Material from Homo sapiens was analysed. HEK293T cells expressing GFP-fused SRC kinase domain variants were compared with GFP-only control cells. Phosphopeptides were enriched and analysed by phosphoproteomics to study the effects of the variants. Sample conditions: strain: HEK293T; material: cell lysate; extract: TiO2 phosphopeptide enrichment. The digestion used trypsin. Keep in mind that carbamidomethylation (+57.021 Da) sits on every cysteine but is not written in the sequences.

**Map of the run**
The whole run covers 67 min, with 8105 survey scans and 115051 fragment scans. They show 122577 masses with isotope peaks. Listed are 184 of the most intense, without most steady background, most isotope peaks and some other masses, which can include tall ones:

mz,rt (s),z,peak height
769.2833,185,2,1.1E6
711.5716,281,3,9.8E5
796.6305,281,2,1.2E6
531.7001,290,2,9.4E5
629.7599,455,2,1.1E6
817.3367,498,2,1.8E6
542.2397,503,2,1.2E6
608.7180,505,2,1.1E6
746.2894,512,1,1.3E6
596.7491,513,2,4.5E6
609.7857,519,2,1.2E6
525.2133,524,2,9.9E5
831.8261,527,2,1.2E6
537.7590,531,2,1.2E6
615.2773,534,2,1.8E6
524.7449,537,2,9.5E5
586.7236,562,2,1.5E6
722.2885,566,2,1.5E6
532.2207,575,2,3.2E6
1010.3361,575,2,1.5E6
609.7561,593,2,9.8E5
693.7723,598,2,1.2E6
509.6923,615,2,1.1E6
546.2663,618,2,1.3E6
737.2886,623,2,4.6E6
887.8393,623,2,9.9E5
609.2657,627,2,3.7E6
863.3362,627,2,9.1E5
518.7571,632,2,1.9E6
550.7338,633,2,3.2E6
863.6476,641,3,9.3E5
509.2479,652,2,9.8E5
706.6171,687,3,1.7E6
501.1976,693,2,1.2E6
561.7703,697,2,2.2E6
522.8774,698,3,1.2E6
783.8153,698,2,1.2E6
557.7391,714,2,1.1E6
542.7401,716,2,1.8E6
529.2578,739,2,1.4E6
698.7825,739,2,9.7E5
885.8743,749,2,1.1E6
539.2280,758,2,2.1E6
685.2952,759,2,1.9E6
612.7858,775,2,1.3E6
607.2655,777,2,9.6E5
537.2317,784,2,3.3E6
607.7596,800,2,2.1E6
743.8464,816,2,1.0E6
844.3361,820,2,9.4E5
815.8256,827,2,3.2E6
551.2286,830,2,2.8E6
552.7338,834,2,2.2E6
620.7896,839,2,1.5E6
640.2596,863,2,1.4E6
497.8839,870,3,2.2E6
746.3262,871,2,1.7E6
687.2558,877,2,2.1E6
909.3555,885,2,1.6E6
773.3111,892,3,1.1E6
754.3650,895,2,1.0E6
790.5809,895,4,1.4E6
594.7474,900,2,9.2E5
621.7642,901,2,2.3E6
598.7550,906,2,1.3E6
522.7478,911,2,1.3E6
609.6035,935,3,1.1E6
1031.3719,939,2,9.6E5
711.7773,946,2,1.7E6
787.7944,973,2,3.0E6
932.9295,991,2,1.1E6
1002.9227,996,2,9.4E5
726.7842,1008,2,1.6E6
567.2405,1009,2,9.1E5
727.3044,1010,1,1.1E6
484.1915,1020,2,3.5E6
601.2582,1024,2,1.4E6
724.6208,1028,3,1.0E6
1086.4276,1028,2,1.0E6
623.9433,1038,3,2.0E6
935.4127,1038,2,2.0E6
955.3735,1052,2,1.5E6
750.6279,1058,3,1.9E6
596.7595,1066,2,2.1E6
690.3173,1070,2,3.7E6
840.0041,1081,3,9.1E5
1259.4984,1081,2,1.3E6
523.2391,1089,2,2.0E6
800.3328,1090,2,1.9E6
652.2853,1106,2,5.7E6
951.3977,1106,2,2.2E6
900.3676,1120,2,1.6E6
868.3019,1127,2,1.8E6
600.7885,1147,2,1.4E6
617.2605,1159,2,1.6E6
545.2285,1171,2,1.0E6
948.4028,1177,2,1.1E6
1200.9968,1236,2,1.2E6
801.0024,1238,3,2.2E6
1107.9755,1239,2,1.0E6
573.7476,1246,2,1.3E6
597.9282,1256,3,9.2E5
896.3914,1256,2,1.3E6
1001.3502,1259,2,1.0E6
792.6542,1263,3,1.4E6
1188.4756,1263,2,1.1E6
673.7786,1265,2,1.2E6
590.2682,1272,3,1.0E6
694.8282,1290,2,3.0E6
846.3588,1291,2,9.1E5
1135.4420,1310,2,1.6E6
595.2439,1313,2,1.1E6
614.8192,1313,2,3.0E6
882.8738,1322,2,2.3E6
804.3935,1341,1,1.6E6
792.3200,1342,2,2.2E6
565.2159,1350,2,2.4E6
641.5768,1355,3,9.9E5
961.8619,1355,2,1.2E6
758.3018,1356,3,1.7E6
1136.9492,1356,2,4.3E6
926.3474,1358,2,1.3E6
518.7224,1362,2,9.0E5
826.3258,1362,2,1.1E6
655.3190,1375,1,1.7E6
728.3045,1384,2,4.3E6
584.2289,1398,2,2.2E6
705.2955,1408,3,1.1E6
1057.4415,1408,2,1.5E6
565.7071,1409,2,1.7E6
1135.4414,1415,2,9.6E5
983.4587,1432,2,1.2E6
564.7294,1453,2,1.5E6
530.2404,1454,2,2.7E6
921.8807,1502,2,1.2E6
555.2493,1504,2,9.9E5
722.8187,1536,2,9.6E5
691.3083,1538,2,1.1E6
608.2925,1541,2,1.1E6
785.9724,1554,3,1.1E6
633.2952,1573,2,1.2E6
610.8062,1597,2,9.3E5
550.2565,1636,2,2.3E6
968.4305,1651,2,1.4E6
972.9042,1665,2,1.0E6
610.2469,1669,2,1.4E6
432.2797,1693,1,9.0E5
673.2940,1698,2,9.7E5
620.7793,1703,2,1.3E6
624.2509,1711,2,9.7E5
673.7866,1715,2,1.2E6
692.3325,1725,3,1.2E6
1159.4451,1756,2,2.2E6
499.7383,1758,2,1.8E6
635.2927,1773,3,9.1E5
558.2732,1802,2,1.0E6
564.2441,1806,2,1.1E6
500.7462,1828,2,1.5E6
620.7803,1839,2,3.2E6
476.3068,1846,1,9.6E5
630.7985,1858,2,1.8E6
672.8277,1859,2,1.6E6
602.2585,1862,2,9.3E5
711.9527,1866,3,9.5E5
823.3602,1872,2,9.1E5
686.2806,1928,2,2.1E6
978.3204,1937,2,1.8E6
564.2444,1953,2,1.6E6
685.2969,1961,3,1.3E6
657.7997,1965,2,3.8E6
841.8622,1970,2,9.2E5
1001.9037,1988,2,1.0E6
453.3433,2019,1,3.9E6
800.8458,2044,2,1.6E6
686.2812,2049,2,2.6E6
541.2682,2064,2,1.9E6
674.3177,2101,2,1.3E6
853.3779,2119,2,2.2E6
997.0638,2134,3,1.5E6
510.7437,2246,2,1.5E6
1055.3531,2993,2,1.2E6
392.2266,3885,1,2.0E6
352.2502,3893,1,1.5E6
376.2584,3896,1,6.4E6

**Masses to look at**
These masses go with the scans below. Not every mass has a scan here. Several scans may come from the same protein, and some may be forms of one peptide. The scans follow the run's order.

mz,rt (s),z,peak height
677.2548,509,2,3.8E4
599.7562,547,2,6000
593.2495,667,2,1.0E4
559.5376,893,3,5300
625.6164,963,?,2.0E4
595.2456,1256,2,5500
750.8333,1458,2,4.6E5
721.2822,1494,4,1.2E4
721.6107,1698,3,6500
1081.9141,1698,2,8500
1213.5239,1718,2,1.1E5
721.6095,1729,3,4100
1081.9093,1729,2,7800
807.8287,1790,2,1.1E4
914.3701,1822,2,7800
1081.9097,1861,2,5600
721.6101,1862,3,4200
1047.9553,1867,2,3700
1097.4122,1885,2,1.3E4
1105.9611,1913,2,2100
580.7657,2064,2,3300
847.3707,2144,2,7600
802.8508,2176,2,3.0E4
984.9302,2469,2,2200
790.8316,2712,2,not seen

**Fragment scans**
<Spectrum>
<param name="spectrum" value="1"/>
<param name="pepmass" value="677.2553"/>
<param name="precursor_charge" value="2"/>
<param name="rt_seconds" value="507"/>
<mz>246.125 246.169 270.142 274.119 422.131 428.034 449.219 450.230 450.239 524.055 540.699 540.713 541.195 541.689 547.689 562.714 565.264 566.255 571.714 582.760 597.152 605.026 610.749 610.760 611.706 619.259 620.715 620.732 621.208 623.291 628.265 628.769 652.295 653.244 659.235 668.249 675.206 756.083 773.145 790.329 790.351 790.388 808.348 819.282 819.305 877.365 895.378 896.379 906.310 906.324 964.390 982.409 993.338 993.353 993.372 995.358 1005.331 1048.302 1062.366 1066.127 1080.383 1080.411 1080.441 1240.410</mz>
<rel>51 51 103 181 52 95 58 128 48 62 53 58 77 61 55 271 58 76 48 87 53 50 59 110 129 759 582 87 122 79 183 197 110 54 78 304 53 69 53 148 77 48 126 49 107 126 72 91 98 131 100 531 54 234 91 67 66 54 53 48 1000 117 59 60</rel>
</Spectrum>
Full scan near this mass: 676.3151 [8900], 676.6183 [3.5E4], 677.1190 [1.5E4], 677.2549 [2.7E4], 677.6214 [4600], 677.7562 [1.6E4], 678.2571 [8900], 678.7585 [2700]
Leading candidate: LCSSSS(ph)SDTSSR
Reliability: 70%
Next best: LCSSS(ph)SSDTSSR - 20%; LCSSSSS(ph)DTSSR - 10%
Protein: Zinc finger C3HC-type protein 1 (ZC3HC1, Q86WB0)
Fragment assignments (best match): y4 450.230 | y5 565.264 | y6 652.295 | y7 819.282 | y8 906.324 | y9 993.353 | y10 1080.383 | y10^2+ 540.699 | y11 1240.410 | y11^2+ 620.715 | b2 274.119 | b9 1005.331 | y8-98 808.348 | y9-98 895.378 | y10-98 982.409 | y10-18 1062.366 | y11-98^2+ 571.714 | y11-18^2+ 611.706 | a2 246.125 | p-98^2+ 628.265 | p-18^2+ 668.249 | p-98^2+ M+1 628.769

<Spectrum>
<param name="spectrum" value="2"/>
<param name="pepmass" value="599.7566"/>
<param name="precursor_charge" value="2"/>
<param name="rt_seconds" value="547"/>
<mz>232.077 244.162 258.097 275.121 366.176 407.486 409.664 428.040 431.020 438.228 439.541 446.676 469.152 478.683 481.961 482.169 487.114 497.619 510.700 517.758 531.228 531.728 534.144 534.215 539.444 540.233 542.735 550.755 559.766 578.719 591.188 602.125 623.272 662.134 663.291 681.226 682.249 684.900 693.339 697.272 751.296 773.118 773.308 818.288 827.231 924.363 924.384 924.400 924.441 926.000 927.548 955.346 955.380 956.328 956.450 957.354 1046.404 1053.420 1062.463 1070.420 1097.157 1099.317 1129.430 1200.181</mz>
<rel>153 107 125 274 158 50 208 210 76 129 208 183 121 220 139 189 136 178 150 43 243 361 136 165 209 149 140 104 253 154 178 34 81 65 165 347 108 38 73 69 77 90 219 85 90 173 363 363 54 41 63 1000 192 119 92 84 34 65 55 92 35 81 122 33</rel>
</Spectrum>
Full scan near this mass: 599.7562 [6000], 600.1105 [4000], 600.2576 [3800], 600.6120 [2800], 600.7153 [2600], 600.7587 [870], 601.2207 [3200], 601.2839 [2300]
Leading candidate: HHPY(ph)QPDPK
Reliability: 90%
Protein: E3 SUMO-protein ligase CBX4 (CBX4, O00257)
Fragment assignments: y2 244.162 | y7 924.384 | y8^2+ 531.228 | b2 275.121 | b7 955.346 | y4-18 438.228 | PY(ph)QPD internal 681.226

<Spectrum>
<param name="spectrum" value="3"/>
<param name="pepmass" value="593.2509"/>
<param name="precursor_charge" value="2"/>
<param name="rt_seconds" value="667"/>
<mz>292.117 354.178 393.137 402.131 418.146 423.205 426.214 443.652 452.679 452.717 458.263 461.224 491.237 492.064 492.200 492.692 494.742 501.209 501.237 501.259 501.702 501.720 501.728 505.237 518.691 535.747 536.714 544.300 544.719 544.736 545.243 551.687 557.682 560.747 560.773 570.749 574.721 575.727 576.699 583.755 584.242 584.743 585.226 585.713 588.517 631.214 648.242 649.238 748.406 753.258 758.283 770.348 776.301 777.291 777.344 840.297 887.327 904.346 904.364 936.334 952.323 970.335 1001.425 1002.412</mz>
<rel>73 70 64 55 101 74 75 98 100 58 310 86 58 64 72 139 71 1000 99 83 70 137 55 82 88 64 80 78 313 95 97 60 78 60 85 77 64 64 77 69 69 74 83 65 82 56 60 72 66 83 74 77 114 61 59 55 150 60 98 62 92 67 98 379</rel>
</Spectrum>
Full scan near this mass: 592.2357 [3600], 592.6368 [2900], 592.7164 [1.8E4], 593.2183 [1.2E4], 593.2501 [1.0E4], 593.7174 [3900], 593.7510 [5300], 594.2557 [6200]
Leading candidate: PSPQQTEY(ph)R
Reliability: 99%
Protein: tRNA (uracil-5-)-methyltransferase homolog A (TRMT2A, Q8IZ69)
Fragment assignments: y2 418.146 | y4 648.242 | y5 776.301 | y6 904.364 | y6^2+ 452.679 | y7 1001.425 | y7^2+ 501.209 | y8^2+ 544.719 | y4-17 631.214 | y5-18 758.283 | y6-17 887.327 | y7-18^2+ 492.200 | y7-17^2+ 492.692 | p-18^2+ 584.242 | p-17^2+ 584.743 | PQQ internal 354.178

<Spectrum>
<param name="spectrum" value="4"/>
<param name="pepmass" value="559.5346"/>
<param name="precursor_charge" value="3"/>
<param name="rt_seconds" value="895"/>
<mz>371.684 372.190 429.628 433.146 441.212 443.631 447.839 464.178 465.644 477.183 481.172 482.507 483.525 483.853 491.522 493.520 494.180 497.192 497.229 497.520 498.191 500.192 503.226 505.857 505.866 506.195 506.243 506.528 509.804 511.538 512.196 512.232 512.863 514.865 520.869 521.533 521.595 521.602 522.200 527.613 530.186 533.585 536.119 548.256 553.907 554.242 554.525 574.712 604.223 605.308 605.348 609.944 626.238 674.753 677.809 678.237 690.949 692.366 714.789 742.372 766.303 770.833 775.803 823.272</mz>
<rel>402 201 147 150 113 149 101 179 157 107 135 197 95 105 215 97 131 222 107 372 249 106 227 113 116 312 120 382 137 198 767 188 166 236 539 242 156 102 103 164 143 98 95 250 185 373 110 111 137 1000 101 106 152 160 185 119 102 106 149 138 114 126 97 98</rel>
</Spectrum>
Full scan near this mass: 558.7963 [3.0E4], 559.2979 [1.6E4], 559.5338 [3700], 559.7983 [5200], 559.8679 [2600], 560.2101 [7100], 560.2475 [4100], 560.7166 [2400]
Leading candidate: not identified

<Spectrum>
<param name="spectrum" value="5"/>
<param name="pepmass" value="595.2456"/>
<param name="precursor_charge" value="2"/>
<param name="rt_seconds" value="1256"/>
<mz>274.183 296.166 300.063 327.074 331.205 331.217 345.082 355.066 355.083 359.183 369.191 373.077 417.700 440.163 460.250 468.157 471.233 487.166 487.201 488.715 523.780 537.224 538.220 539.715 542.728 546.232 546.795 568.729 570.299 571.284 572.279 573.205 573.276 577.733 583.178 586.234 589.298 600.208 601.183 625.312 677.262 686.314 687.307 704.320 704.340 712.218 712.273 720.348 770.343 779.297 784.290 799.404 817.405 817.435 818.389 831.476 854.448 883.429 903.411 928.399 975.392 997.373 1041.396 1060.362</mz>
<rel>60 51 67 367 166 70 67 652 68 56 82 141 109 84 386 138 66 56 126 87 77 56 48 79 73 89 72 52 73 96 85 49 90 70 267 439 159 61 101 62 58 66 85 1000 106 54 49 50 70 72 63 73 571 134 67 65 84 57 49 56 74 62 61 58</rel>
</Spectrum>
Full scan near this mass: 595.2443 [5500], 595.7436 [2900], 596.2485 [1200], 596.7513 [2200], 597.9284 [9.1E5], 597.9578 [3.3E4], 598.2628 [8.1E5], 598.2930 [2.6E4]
Leading candidate: EY(ph)IDEEGVR
Reliability: 99%
Protein: Histone deacetylase complex subunit SAP130 (SAP130, Q9H0E3)
Fragment assignments: y2 274.183 | y3 331.205 | y4 460.250 | y5 589.298 | y6 704.320 | y7 817.405 | b2 373.077 | b4 601.183 | y5-18 571.284 | y5-17 572.279 | y6-18 686.314 | y6-17 687.307 | y7-18 799.404 | b2-18 355.066 | b3-18 468.157 | b4-18 583.178 | b5-18 712.218 | b8-18 997.373 | a2 345.082 | p-18^2+ 586.234 | IDEE internal 487.201

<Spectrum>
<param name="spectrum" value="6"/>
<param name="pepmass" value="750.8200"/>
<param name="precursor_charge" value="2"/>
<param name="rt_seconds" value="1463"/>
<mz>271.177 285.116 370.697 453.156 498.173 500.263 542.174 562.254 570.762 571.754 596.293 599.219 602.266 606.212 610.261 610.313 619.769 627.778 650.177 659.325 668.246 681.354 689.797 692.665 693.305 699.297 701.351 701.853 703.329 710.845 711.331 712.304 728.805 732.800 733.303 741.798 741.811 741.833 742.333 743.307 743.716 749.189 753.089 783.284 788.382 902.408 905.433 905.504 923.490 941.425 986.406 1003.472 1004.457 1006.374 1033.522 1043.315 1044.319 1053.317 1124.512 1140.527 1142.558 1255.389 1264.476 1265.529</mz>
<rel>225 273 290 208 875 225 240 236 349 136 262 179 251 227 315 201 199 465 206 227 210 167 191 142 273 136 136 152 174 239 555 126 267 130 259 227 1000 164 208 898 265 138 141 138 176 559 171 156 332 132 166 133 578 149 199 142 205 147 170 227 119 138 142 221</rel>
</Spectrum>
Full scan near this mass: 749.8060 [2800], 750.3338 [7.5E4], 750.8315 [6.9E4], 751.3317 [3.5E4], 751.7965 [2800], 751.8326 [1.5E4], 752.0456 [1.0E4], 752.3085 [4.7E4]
Leading candidate: DMNHTNSY(ph)GIIR
Reliability: 99%
Protein: Pre-mRNA-processing-splicing factor 8 (PRPF8, Q6P2Q9)
Fragment assignments: y5 701.351 | y6 788.382 | y7 902.408 | y8 1003.472 | y9 1140.527 | y9^2+ 570.762 | y10^2+ 627.778 | y11^2+ 693.305 | b4 498.173 | b5 599.219 | b8 1043.315 | y2-17 271.177 | y9-17^2+ 562.254 | b7-17 783.284 | b9-17^2+ 542.174 | p-18^2+ 741.811

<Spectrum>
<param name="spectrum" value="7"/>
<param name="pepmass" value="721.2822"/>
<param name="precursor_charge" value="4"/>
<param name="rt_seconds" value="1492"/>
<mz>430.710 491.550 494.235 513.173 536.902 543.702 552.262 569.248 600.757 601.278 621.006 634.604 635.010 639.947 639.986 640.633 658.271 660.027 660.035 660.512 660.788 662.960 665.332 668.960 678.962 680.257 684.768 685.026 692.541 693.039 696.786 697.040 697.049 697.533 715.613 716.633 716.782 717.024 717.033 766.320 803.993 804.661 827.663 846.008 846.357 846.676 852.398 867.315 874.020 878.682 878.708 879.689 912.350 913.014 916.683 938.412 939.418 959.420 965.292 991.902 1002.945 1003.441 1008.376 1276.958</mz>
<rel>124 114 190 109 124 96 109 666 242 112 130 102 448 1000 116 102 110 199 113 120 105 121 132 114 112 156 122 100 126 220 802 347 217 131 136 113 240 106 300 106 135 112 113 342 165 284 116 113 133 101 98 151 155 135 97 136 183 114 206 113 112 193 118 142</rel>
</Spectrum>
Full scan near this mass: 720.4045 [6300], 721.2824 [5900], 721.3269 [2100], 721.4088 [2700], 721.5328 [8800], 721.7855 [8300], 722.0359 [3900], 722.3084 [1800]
Leading candidate: FTGS(ph)FDDDPDPHRDPY(ph)GEEVDRR
Reliability: 50%
Next best: FT(ph)GSFDDDPDPHRDPY(ph)GEEVDRR - 35%
Protein: Protein transport protein Sec16A (SEC16A, O15027)
Fragment assignments (best match): y7^2+ 430.710 | y9^2+ 600.757 | y10^2+ 658.271 | y12^3+ 536.902 | y13^3+ 569.248 | y15^2+ 959.420 | y15^3+ 639.947 | y17^3+ 716.633 | y19^3+ 803.993 | y21^3+ 878.682 | y22^3+ 912.350 | b8 965.292 | b8-98 867.315 | p-98^4+ 696.786 | p-18^4+ 716.782 | p-17^4+ 717.024 | p-98^4+ M+1 697.040 | p-18^4+ M+1 717.033

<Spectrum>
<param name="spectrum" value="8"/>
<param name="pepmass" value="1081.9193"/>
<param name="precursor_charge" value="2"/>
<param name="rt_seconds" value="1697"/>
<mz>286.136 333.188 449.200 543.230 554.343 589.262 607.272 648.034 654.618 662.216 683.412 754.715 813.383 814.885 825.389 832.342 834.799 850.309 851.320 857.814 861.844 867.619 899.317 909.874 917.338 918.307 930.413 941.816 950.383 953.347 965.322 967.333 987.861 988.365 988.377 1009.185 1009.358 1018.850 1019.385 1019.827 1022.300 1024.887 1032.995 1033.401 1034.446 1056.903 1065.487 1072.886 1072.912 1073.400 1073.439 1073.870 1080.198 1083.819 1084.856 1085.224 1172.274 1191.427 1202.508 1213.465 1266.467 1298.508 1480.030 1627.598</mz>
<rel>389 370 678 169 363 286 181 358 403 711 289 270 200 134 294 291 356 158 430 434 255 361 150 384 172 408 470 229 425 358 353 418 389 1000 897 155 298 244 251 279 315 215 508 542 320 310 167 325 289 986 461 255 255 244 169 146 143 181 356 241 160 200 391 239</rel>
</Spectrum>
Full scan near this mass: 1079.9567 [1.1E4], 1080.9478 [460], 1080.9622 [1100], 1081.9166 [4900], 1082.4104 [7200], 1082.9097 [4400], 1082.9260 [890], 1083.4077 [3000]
Leading candidate: STPYSAY(ph)DPETY(ph)TGHWK
Reliability: 90%
Protein: tRNA (uracil-5-)-methyltransferase homolog A (TRMT2A, Q8IZ69)
Fragment assignments: y2 333.188 | y12 1627.598 | y13^2+ 857.814 | y15^2+ 987.861 | b3 286.136 | b4 449.200 | b6 607.272 | b7 850.309 | b8 965.322 | b10 1191.427 | b6-18 589.262 | p-18^2+ 1072.912 | p-17^2+ 1073.400 | PYSAY(ph) internal 662.216

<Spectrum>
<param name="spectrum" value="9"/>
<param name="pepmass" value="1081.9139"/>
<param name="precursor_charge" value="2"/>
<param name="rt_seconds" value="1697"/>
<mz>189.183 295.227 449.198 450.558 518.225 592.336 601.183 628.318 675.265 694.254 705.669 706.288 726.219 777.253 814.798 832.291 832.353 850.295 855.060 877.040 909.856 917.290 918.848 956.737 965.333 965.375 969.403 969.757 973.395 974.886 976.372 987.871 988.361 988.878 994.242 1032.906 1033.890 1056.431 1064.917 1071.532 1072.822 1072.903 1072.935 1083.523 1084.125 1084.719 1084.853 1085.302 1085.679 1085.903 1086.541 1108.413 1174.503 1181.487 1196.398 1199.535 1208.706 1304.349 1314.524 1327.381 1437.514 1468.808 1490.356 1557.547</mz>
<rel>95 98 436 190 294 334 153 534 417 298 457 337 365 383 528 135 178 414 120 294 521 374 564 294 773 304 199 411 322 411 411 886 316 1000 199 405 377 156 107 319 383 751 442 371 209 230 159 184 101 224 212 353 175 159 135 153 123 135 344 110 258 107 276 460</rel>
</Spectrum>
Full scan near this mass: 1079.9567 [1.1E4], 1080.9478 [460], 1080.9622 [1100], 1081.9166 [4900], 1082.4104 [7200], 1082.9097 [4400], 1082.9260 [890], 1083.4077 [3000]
The same precursor as scan 8 and at about the same time. Shared peaks include that scan's b4, b7, b8 and y15^2+.
Leading candidate: STPYSAY(ph)DPETY(ph)TGHWK
Reliability: 85%
Protein: tRNA (uracil-5-)-methyltransferase homolog A (TRMT2A, Q8IZ69)
Fragment assignments: y5 628.318 | y15^2+ 987.871 | b4 449.198 | b7 850.295 | b8 965.333 | y9-17 1181.487 | b5-18 518.225 | b7-18 832.291 | p-98^2+ 1032.906 | p-18^2+ 1072.903

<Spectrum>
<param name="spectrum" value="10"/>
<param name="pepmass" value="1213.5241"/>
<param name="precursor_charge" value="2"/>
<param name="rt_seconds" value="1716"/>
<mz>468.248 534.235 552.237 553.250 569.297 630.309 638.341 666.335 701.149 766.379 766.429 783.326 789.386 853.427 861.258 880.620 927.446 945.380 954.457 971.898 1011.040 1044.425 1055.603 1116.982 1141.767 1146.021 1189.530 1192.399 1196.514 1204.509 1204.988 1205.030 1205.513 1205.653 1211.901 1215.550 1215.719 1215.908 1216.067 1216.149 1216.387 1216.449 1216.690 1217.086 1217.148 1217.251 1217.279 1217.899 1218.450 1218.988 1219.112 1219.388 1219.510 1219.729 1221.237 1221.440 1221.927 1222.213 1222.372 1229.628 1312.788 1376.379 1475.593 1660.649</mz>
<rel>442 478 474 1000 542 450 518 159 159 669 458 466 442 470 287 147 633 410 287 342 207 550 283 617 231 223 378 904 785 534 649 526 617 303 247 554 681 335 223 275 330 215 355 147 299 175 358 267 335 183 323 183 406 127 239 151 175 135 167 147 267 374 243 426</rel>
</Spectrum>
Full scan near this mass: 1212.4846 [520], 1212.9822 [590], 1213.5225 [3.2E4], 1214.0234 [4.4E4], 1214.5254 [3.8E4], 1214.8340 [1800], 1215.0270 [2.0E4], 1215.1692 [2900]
Leading candidate: HGDEIITSTTSNY(ph)ETQTFSSK
Reliability: 35%
Next best: HGDEIITSTTS(ph)NYETQTFSSK - 35%; HGDEIITSTT(ph)SNYETQTFSSK - 15%
Protein: Pre-mRNA-processing-splicing factor 8 (PRPF8, Q6P2Q9)
Fragment assignments (best match): y4 468.248 | y5 569.297 | y8 927.446 | b5 552.237 | b7 766.379 | b9 954.457 | b5-18 534.235 | b18-18^2+ 1044.425 | p-18^2+ 1204.509 | p-17^2+ 1205.030

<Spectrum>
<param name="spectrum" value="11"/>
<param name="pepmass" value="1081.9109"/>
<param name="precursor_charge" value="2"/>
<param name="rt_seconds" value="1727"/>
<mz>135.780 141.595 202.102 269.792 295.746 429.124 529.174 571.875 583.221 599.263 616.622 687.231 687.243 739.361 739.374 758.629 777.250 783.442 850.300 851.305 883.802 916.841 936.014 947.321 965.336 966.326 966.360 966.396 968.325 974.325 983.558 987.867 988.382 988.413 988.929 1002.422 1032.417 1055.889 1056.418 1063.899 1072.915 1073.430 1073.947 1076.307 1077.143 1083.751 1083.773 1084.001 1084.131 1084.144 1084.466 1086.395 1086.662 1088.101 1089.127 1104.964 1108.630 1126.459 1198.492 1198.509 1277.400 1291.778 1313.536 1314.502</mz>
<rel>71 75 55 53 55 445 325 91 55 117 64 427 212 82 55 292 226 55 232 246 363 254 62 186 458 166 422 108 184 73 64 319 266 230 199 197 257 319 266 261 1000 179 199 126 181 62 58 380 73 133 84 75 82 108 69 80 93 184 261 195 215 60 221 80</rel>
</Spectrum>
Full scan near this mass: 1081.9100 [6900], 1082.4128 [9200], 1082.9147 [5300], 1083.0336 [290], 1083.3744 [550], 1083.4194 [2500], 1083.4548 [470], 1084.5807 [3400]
The same precursor as scan 9. A modification may sit on another residue here, which would move the fragments between the two sites. Shared peaks include scan 9's b7, b8 and y15^2+.
Leading candidate: STPY(ph)SAYDPETY(ph)TGHWK
Reliability: 85%
Protein: tRNA (uracil-5-)-methyltransferase homolog A (TRMT2A, Q8IZ69)
Fragment assignments: y9 1198.492 | y10 1313.536 | y15^2+ 987.867 | b4 529.174 | b6 687.243 | b7 850.300 | b8 965.336 | b8-18 947.321 | p-18^2+ 1072.915 | PY(ph)SAYD internal 777.250 | b7 M+1 851.305

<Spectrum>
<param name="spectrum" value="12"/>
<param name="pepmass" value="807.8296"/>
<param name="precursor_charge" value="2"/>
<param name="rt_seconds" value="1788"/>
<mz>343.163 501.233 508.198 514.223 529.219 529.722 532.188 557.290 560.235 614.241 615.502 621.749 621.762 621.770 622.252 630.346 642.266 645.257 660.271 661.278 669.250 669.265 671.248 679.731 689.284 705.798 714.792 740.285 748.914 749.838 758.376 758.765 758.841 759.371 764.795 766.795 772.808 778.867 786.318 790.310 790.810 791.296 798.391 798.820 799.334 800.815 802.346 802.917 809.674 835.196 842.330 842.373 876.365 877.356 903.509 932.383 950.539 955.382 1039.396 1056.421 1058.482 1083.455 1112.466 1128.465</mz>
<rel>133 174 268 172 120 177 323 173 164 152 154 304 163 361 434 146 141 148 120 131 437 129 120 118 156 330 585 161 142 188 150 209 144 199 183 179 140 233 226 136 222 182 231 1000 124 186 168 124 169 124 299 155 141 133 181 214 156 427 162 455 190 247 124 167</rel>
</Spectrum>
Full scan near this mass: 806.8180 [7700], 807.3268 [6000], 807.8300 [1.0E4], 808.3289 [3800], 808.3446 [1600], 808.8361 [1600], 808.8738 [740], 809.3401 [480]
Leading candidate: ADWWTNTAHY(ph)NR
Reliability: 99%
Protein: Pre-mRNA-processing-splicing factor 8 (PRPF8, Q6P2Q9)
Fragment assignments: y3 532.188 | y4 669.250 | y5 740.285 | y7 955.382 | y8 1056.421 | y9^2+ 621.762 | y10^2+ 714.792 | b5 660.271 | b9 1083.455 | y8-17 1039.396 | y10-18^2+ 705.798 | b5-18 642.266 | p-98^2+ 758.841 | p-18^2+ 798.820

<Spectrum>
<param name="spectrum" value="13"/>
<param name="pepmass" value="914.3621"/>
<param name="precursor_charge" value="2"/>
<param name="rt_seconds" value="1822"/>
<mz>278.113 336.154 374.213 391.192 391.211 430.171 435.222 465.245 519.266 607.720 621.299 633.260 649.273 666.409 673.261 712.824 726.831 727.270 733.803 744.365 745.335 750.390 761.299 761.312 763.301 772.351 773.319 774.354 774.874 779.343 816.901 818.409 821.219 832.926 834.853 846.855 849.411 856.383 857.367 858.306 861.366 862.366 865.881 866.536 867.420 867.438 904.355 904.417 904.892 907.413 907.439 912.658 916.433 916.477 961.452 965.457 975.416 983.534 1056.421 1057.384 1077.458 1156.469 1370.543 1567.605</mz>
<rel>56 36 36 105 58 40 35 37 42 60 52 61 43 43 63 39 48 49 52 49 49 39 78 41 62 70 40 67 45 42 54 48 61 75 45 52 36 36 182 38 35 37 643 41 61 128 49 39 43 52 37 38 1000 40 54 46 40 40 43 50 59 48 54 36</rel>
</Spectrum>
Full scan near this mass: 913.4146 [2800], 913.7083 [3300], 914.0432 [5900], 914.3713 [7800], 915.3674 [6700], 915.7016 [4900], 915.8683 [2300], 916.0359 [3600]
Leading candidate: TY(ph)ISQVCDDTMVCR
Reliability: 35%
Next best: T(ph)YISQVCDDTMVCR - 15%; TYIS(ph)QVCDDTMVCR - 5%
Protein: Armadillo repeat-containing X-linked protein 1 (ARMCX1, Q9P291), if the peptide is right
Fragment assignments (best match): y11 1370.543 | b5 673.261 | y5-17 649.273 | y10-18^2+ 633.260 | y12-17^2+ 733.803 | a3 430.171

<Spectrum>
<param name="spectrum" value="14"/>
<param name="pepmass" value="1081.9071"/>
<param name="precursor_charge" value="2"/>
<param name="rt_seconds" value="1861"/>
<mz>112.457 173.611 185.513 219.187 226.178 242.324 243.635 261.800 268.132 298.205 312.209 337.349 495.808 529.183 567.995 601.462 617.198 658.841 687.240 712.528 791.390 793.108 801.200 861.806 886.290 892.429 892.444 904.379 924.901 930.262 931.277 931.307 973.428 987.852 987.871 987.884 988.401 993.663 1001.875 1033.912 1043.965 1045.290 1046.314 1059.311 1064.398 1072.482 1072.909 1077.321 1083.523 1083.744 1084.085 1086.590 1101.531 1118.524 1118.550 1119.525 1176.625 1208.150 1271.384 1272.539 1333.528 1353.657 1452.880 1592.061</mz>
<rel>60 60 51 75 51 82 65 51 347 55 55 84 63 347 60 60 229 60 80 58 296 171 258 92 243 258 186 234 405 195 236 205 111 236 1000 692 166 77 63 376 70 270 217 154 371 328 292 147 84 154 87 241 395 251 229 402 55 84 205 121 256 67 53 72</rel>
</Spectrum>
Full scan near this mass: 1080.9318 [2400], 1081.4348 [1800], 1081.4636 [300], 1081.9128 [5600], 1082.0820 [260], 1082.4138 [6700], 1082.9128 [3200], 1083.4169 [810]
Leading candidate: STPY(ph)SAY(ph)DPETYTGHWK
Reliability: 90%
Protein: tRNA (uracil-5-)-methyltransferase homolog A (TRMT2A, Q8IZ69)
Fragment assignments: y6 791.390 | y7 892.429 | y9 1118.524 | y15^2+ 987.871 | b6 687.240 | b7 930.262 | b8 1045.290 | b10 1271.384 | b3-18 268.132 | p-18^2+ 1072.909

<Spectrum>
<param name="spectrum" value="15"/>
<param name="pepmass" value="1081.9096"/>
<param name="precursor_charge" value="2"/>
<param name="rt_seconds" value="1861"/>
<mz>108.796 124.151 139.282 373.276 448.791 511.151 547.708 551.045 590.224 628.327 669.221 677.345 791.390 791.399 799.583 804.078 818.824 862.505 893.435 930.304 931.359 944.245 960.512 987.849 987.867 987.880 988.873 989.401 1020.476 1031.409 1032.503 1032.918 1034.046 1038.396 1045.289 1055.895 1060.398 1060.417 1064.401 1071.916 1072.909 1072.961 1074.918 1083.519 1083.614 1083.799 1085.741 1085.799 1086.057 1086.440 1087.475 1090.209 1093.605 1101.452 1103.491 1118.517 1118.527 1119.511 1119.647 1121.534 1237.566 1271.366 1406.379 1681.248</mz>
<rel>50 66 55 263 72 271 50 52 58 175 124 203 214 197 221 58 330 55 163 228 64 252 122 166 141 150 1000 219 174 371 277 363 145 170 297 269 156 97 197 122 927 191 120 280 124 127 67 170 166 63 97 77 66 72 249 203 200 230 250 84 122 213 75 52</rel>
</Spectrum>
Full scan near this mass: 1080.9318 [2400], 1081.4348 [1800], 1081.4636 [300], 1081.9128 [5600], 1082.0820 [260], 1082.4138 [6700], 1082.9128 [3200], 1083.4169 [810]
Same precursor as scan 14 and at about the same time. Shared peaks include scan 14's b8, b10, y6, y9 and y15^2+.
Leading candidate: STPY(ph)SAY(ph)DPETYTGHWK
Reliability: 85%
Protein: tRNA (uracil-5-)-methyltransferase homolog A (TRMT2A, Q8IZ69)
Fragment assignments: y5 628.327 | y6 791.390 | y9 1118.527 | y15^2+ 987.867 | y16^2+ 1038.396 | b8 1045.289 | b10 1271.366 | b4-18 511.151 | b6-18 669.221 | p-98^2+ 1032.918 | p-18^2+ 1072.909

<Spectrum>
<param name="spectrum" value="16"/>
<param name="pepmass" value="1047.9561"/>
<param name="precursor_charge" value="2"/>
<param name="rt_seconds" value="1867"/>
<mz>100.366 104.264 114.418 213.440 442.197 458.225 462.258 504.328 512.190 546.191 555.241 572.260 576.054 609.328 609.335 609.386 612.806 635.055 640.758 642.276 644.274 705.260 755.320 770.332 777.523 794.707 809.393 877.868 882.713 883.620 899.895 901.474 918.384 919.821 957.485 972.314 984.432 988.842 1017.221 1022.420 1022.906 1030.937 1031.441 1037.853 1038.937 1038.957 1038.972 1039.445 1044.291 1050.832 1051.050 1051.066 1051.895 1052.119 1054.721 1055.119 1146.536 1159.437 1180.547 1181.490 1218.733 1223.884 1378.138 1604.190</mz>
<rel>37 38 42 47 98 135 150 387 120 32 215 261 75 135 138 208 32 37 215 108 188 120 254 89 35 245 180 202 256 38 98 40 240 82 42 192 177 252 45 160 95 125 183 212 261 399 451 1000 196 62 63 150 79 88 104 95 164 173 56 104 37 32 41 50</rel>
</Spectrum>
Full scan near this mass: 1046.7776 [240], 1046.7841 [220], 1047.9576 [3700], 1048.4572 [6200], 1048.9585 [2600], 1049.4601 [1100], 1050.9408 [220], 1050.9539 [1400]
Leading candidate: QTIDNSQGAY(ph)QEAFDISK
Reliability: 85%
Protein: 14-3-3 protein theta (YWHAQ, P27348)
Fragment assignments: y4 462.258 | y5 609.328 | y7 809.393 | b4 458.225 | b5 572.260 | b5-17 555.241 | b6-17 642.276 | b7-17 770.332 | p-18^2+ 1038.957 | p-17^2+ 1039.445

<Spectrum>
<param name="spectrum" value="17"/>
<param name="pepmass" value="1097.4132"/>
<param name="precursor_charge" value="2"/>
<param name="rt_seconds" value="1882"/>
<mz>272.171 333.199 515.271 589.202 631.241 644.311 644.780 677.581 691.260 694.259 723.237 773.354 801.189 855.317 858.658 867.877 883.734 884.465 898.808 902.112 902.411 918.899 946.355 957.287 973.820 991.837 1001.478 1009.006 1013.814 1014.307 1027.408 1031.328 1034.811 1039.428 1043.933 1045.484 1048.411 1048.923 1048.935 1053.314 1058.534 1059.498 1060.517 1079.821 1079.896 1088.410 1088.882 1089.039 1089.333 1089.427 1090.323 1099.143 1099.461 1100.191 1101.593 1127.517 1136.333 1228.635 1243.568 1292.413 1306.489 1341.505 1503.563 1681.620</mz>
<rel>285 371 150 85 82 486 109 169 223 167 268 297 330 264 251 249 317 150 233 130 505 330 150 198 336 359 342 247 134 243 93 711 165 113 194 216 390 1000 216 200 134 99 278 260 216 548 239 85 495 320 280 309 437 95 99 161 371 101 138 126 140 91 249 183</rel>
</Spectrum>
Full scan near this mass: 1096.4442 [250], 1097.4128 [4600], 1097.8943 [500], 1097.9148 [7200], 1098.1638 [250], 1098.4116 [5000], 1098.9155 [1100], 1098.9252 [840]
Leading candidate: ESSEEEY(ph)DSGVEEEGWPR
Reliability: 55%
Next best: ESSEEEYDS(ph)GVEEEGWPR - 35%
Protein: ATP-dependent clpX-like chaperone, mitochondrial (CLPX, O76031)
Fragment assignments (best match): y2 272.171 | y4 515.271 | y5 644.311 | y6 773.354 | y7 902.411 | y8 1001.478 | y12 1503.563 | b9 1136.333 | b11 1292.413 | y10-18 1127.517 | p-98^2+ 1048.411 | p-18^2+ 1088.410 | p-17^2+ 1088.882

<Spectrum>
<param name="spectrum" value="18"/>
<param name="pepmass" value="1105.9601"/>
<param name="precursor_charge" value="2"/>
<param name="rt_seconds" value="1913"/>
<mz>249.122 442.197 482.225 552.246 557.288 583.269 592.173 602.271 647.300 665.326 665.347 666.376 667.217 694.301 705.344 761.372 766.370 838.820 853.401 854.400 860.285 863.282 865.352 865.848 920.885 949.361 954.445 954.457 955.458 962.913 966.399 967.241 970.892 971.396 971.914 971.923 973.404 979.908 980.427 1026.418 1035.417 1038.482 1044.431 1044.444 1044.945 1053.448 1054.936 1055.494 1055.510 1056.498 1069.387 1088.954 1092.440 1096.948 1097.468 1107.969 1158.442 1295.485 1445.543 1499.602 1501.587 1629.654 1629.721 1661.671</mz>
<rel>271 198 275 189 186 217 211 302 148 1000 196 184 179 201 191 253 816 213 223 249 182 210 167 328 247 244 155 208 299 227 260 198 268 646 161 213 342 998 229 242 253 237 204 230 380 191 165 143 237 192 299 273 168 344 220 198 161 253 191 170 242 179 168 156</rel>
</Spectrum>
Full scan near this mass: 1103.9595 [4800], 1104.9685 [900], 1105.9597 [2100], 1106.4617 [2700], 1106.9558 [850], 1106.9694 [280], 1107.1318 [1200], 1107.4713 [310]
Leading candidate: HGDEIITSTTSNY(ph)ETQTFS
Reliability: 90%
Next best: HGDEIITSTTS(ph)NYETQTFS - 10%
Protein: Pre-mRNA-processing-splicing factor 8 (PRPF8, Q6P2Q9)
Fragment assignments (best match): y4 482.225 | y5 583.269 | y8 1069.387 | y12 1445.543 | b5 552.246 | b6 665.326 | b7 766.370 | b8 853.401 | b9 954.457 | b10 1055.494 | b13 1499.602 | b15^2+ 865.352 | b17^2+ 979.908 | b18^2+ 1053.448 | y6-18 694.301 | b16-17^2+ 920.885 | b17-18^2+ 970.892 | b17-17^2+ 971.396 | b18-18^2+ 1044.431 | b18-17^2+ 1044.945 | p-18^2+ 1096.948 | p-17^2+ 1097.468 | TF internal 249.122 | b15^2+ M+1 865.848

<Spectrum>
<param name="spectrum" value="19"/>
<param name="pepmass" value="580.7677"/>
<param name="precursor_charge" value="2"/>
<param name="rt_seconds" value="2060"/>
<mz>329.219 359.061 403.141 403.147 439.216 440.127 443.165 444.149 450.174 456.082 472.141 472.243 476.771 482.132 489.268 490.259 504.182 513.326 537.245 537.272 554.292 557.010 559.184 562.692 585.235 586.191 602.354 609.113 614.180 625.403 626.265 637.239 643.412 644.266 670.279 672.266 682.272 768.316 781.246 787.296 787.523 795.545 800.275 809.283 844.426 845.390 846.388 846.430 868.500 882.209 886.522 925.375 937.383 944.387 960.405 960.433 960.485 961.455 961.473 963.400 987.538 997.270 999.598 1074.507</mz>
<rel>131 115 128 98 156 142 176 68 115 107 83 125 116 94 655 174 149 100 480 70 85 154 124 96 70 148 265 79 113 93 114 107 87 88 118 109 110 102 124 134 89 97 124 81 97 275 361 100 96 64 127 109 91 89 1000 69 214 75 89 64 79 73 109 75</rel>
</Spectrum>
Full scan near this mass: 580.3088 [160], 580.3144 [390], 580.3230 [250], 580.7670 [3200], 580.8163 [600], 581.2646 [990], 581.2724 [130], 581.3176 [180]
Leading candidate: SLDY(ph)LNLDK
Reliability: 99%
Protein: Macrophage immunometabolism regulator (MACIR, Q96GV9)
Fragment assignments: y4 489.268 | y5 602.354 | y6 845.390 | y7 960.405 | y8^2+ 537.245 | b4 559.184 | b5 672.266 | y4-17 472.243 | LDY(ph)L internal 585.235 | DY(ph)LN internal 586.191

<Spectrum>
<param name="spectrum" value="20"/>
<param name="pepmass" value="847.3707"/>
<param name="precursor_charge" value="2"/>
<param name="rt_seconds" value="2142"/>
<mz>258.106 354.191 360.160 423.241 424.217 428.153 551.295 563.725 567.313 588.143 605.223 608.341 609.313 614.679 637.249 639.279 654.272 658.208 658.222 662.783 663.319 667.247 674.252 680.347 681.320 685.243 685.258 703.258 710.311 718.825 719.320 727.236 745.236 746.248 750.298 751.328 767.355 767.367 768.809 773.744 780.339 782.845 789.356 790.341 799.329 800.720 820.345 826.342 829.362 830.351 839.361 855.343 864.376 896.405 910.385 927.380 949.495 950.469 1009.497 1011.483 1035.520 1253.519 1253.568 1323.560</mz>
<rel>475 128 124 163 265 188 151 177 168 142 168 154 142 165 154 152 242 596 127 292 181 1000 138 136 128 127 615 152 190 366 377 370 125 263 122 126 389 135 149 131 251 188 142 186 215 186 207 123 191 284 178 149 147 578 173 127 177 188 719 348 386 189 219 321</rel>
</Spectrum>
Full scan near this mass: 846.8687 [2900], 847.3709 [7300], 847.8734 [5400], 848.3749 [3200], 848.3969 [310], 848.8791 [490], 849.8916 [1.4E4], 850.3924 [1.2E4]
Leading candidate: EQLAY(ph)LESEEFQK
Reliability: 99%
Protein: Protein MCM10 homolog (MCM10, Q7L590)
Fragment assignments: y6 767.355 | y7 896.405 | y8 1009.497 | y10 1323.560 | y11^2+ 718.825 | y12^2+ 782.845 | b2 258.106 | b5 685.258 | b7 927.380 | y11-17^2+ 710.311 | b4-18 424.217 | b5-18 667.247 | b6-18 780.339 | y11^2+ M+1 719.320

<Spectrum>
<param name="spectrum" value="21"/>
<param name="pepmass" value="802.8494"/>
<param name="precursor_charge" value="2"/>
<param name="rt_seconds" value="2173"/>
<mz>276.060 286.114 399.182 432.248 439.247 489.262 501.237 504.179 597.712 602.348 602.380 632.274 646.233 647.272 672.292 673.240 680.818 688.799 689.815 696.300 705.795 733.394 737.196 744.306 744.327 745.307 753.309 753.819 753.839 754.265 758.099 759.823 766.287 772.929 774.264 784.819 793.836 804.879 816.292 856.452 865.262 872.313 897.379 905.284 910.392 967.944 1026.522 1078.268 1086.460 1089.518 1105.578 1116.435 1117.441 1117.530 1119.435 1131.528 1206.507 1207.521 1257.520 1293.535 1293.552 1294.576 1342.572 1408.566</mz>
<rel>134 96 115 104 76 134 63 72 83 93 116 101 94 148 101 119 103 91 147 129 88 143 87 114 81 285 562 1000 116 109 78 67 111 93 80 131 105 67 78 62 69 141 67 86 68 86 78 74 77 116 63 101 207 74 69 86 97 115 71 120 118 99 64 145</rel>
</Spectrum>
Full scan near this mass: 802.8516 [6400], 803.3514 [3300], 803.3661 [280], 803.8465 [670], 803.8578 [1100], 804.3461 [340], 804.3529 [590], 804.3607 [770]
Leading candidate: VPDSTY(ph)EMIGGLDK
Reliability: 98%
Protein: 26S proteasome regulatory subunit 8 (PSMC5, P62195)
Fragment assignments: y4 432.248 | y5 489.262 | y6 602.348 | y7 733.394 | y10 1206.507 | y11 1293.535 | y11^2+ 647.272 | y12 1408.566 | y13^2+ 753.309 | b4 399.182 | b7 872.313 | b9 1116.435 | y13-18^2+ 744.306 | p-18^2+ 793.836 | y10 M+1 1207.521

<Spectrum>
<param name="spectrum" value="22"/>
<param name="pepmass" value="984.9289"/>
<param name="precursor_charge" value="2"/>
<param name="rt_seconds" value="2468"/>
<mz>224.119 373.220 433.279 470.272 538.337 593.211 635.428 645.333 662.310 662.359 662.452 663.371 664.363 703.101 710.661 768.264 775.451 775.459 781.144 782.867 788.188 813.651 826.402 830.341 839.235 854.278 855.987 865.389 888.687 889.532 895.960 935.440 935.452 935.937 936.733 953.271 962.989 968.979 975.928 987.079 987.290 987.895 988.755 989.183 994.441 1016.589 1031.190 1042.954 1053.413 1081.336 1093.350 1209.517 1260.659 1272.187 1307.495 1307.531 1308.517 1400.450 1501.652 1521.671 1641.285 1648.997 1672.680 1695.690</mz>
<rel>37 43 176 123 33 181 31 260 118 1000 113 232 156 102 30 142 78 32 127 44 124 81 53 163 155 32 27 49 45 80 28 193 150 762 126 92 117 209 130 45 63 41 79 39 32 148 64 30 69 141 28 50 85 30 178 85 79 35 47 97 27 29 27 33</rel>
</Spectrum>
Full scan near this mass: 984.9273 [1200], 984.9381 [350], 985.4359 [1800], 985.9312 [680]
Leading candidate: S(ph)GMSHEEDQLIPNLYR
Reliability: 55%
Next best: SGMS(ph)HEEDQLIPNLYR - 30%
Protein: Pre-mRNA-processing-splicing factor 8 (PRPF8, Q6P2Q9)
Fragment assignments (best match): y5 662.359 | y6 775.451 | y8 1016.589 | y10 1260.659 | b8 953.271 | b9 1081.336 | b11 1307.495 | y5-17 645.333 | b11-98 1209.517 | p-98^2+ 935.937 | p-18^2+ 975.928

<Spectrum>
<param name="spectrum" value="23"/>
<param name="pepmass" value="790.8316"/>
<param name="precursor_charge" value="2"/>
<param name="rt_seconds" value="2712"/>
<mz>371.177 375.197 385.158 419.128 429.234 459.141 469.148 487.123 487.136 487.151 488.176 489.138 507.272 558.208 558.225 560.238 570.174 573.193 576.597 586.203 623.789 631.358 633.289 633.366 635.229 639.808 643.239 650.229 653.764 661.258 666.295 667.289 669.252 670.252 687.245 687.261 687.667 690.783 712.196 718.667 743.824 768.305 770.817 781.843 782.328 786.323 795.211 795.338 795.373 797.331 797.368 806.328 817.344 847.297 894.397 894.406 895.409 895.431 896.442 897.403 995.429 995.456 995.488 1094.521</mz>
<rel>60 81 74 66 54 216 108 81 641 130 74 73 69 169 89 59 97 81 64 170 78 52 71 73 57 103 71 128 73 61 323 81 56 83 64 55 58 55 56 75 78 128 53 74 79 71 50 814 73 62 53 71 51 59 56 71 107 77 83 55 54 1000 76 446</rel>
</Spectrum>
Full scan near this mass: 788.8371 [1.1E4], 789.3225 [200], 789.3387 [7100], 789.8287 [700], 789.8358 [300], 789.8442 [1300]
Leading candidate: Y(ph)GWVTVECDMLK
Reliability: 90%
Protein: Zinc finger C3HC-type protein 1 (ZC3HC1, Q86WB0)
Fragment assignments: y5 666.295 | y6 795.338 | y7 894.406 | y8 995.456 | y9 1094.521 | b3 487.136 | b4 586.203 | b5 687.261 | b6 786.323 | b5-18 669.252 | b6-18 768.305 | a3 459.141 | a4 558.208 | VTVE internal 429.234

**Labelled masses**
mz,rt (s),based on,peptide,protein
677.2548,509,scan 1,LCSSSS(ph)SDTSSR (site uncertain),ZC3HC1
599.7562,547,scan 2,HHPY(ph)QPDPK,CBX4
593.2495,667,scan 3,PSPQQTEY(ph)R,TRMT2A
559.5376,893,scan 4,unknown,-
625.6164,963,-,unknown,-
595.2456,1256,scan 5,EY(ph)IDEEGVR,SAP130
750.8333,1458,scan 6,DMNHTNSY(ph)GIIR,PRPF8
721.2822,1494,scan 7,FTGS(ph)FDDDPDPHRDPY(ph)GEEVDRR (site uncertain),SEC16A
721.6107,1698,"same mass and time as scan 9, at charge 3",STPYSAY(ph)DPETY(ph)TGHWK,TRMT2A
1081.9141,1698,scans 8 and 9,STPYSAY(ph)DPETY(ph)TGHWK,TRMT2A
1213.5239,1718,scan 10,HGDEIITSTTSNY(ph)ETQTFSSK (site uncertain),PRPF8
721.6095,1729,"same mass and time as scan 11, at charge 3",STPY(ph)SAYDPETY(ph)TGHWK,TRMT2A
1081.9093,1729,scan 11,STPY(ph)SAYDPETY(ph)TGHWK,TRMT2A
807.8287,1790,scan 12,ADWWTNTAHY(ph)NR,PRPF8
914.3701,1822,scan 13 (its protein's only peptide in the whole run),TY(ph)ISQVCDDTMVCR (only a guess),"ARMCX1, if the peptide is right (rests on one peptide)"
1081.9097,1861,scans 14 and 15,STPY(ph)SAY(ph)DPETYTGHWK,TRMT2A
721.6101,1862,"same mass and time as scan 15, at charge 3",STPY(ph)SAY(ph)DPETYTGHWK,TRMT2A
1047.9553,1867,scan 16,QTIDNSQGAY(ph)QEAFDISK,YWHAQ
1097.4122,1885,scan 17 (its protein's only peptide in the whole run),ESSEEEY(ph)DSGVEEEGWPR (site uncertain),CLPX (rests on one peptide)
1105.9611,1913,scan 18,HGDEIITSTTSNY(ph)ETQTFS (site uncertain),PRPF8
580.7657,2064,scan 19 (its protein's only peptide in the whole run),SLDY(ph)LNLDK,MACIR (rests on one peptide)
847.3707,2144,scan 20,EQLAY(ph)LESEEFQK,MCM10
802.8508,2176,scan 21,VPDSTY(ph)EMIGGLDK,PSMC5
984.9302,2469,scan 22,S(ph)GMSHEEDQLIPNLYR (site uncertain),PRPF8
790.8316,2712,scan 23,Y(ph)GWVTVECDMLK,ZC3HC1

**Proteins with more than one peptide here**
- Scans 1 and 23: 2 peptides of Zinc finger C3HC-type protein 1 (ZC3HC1, Q86WB0). These scans cover residues 105-116 and 405-416 of its 502 residues.
- Scans 3, 8, 9, 11, 14 and 15: 2 peptides of tRNA (uracil-5-)-methyltransferase homolog A (TRMT2A, Q8IZ69). These scans cover residues 232-240 and 298-314 of its 625 residues.
- Scans 6, 10, 12, 18 and 22: 5 peptides of Pre-mRNA-processing-splicing factor 8 (PRPF8, Q6P2Q9). These scans cover residues 747-758, 1021-1032, 1355-1370 and 2050-2070 of its 2335 residues.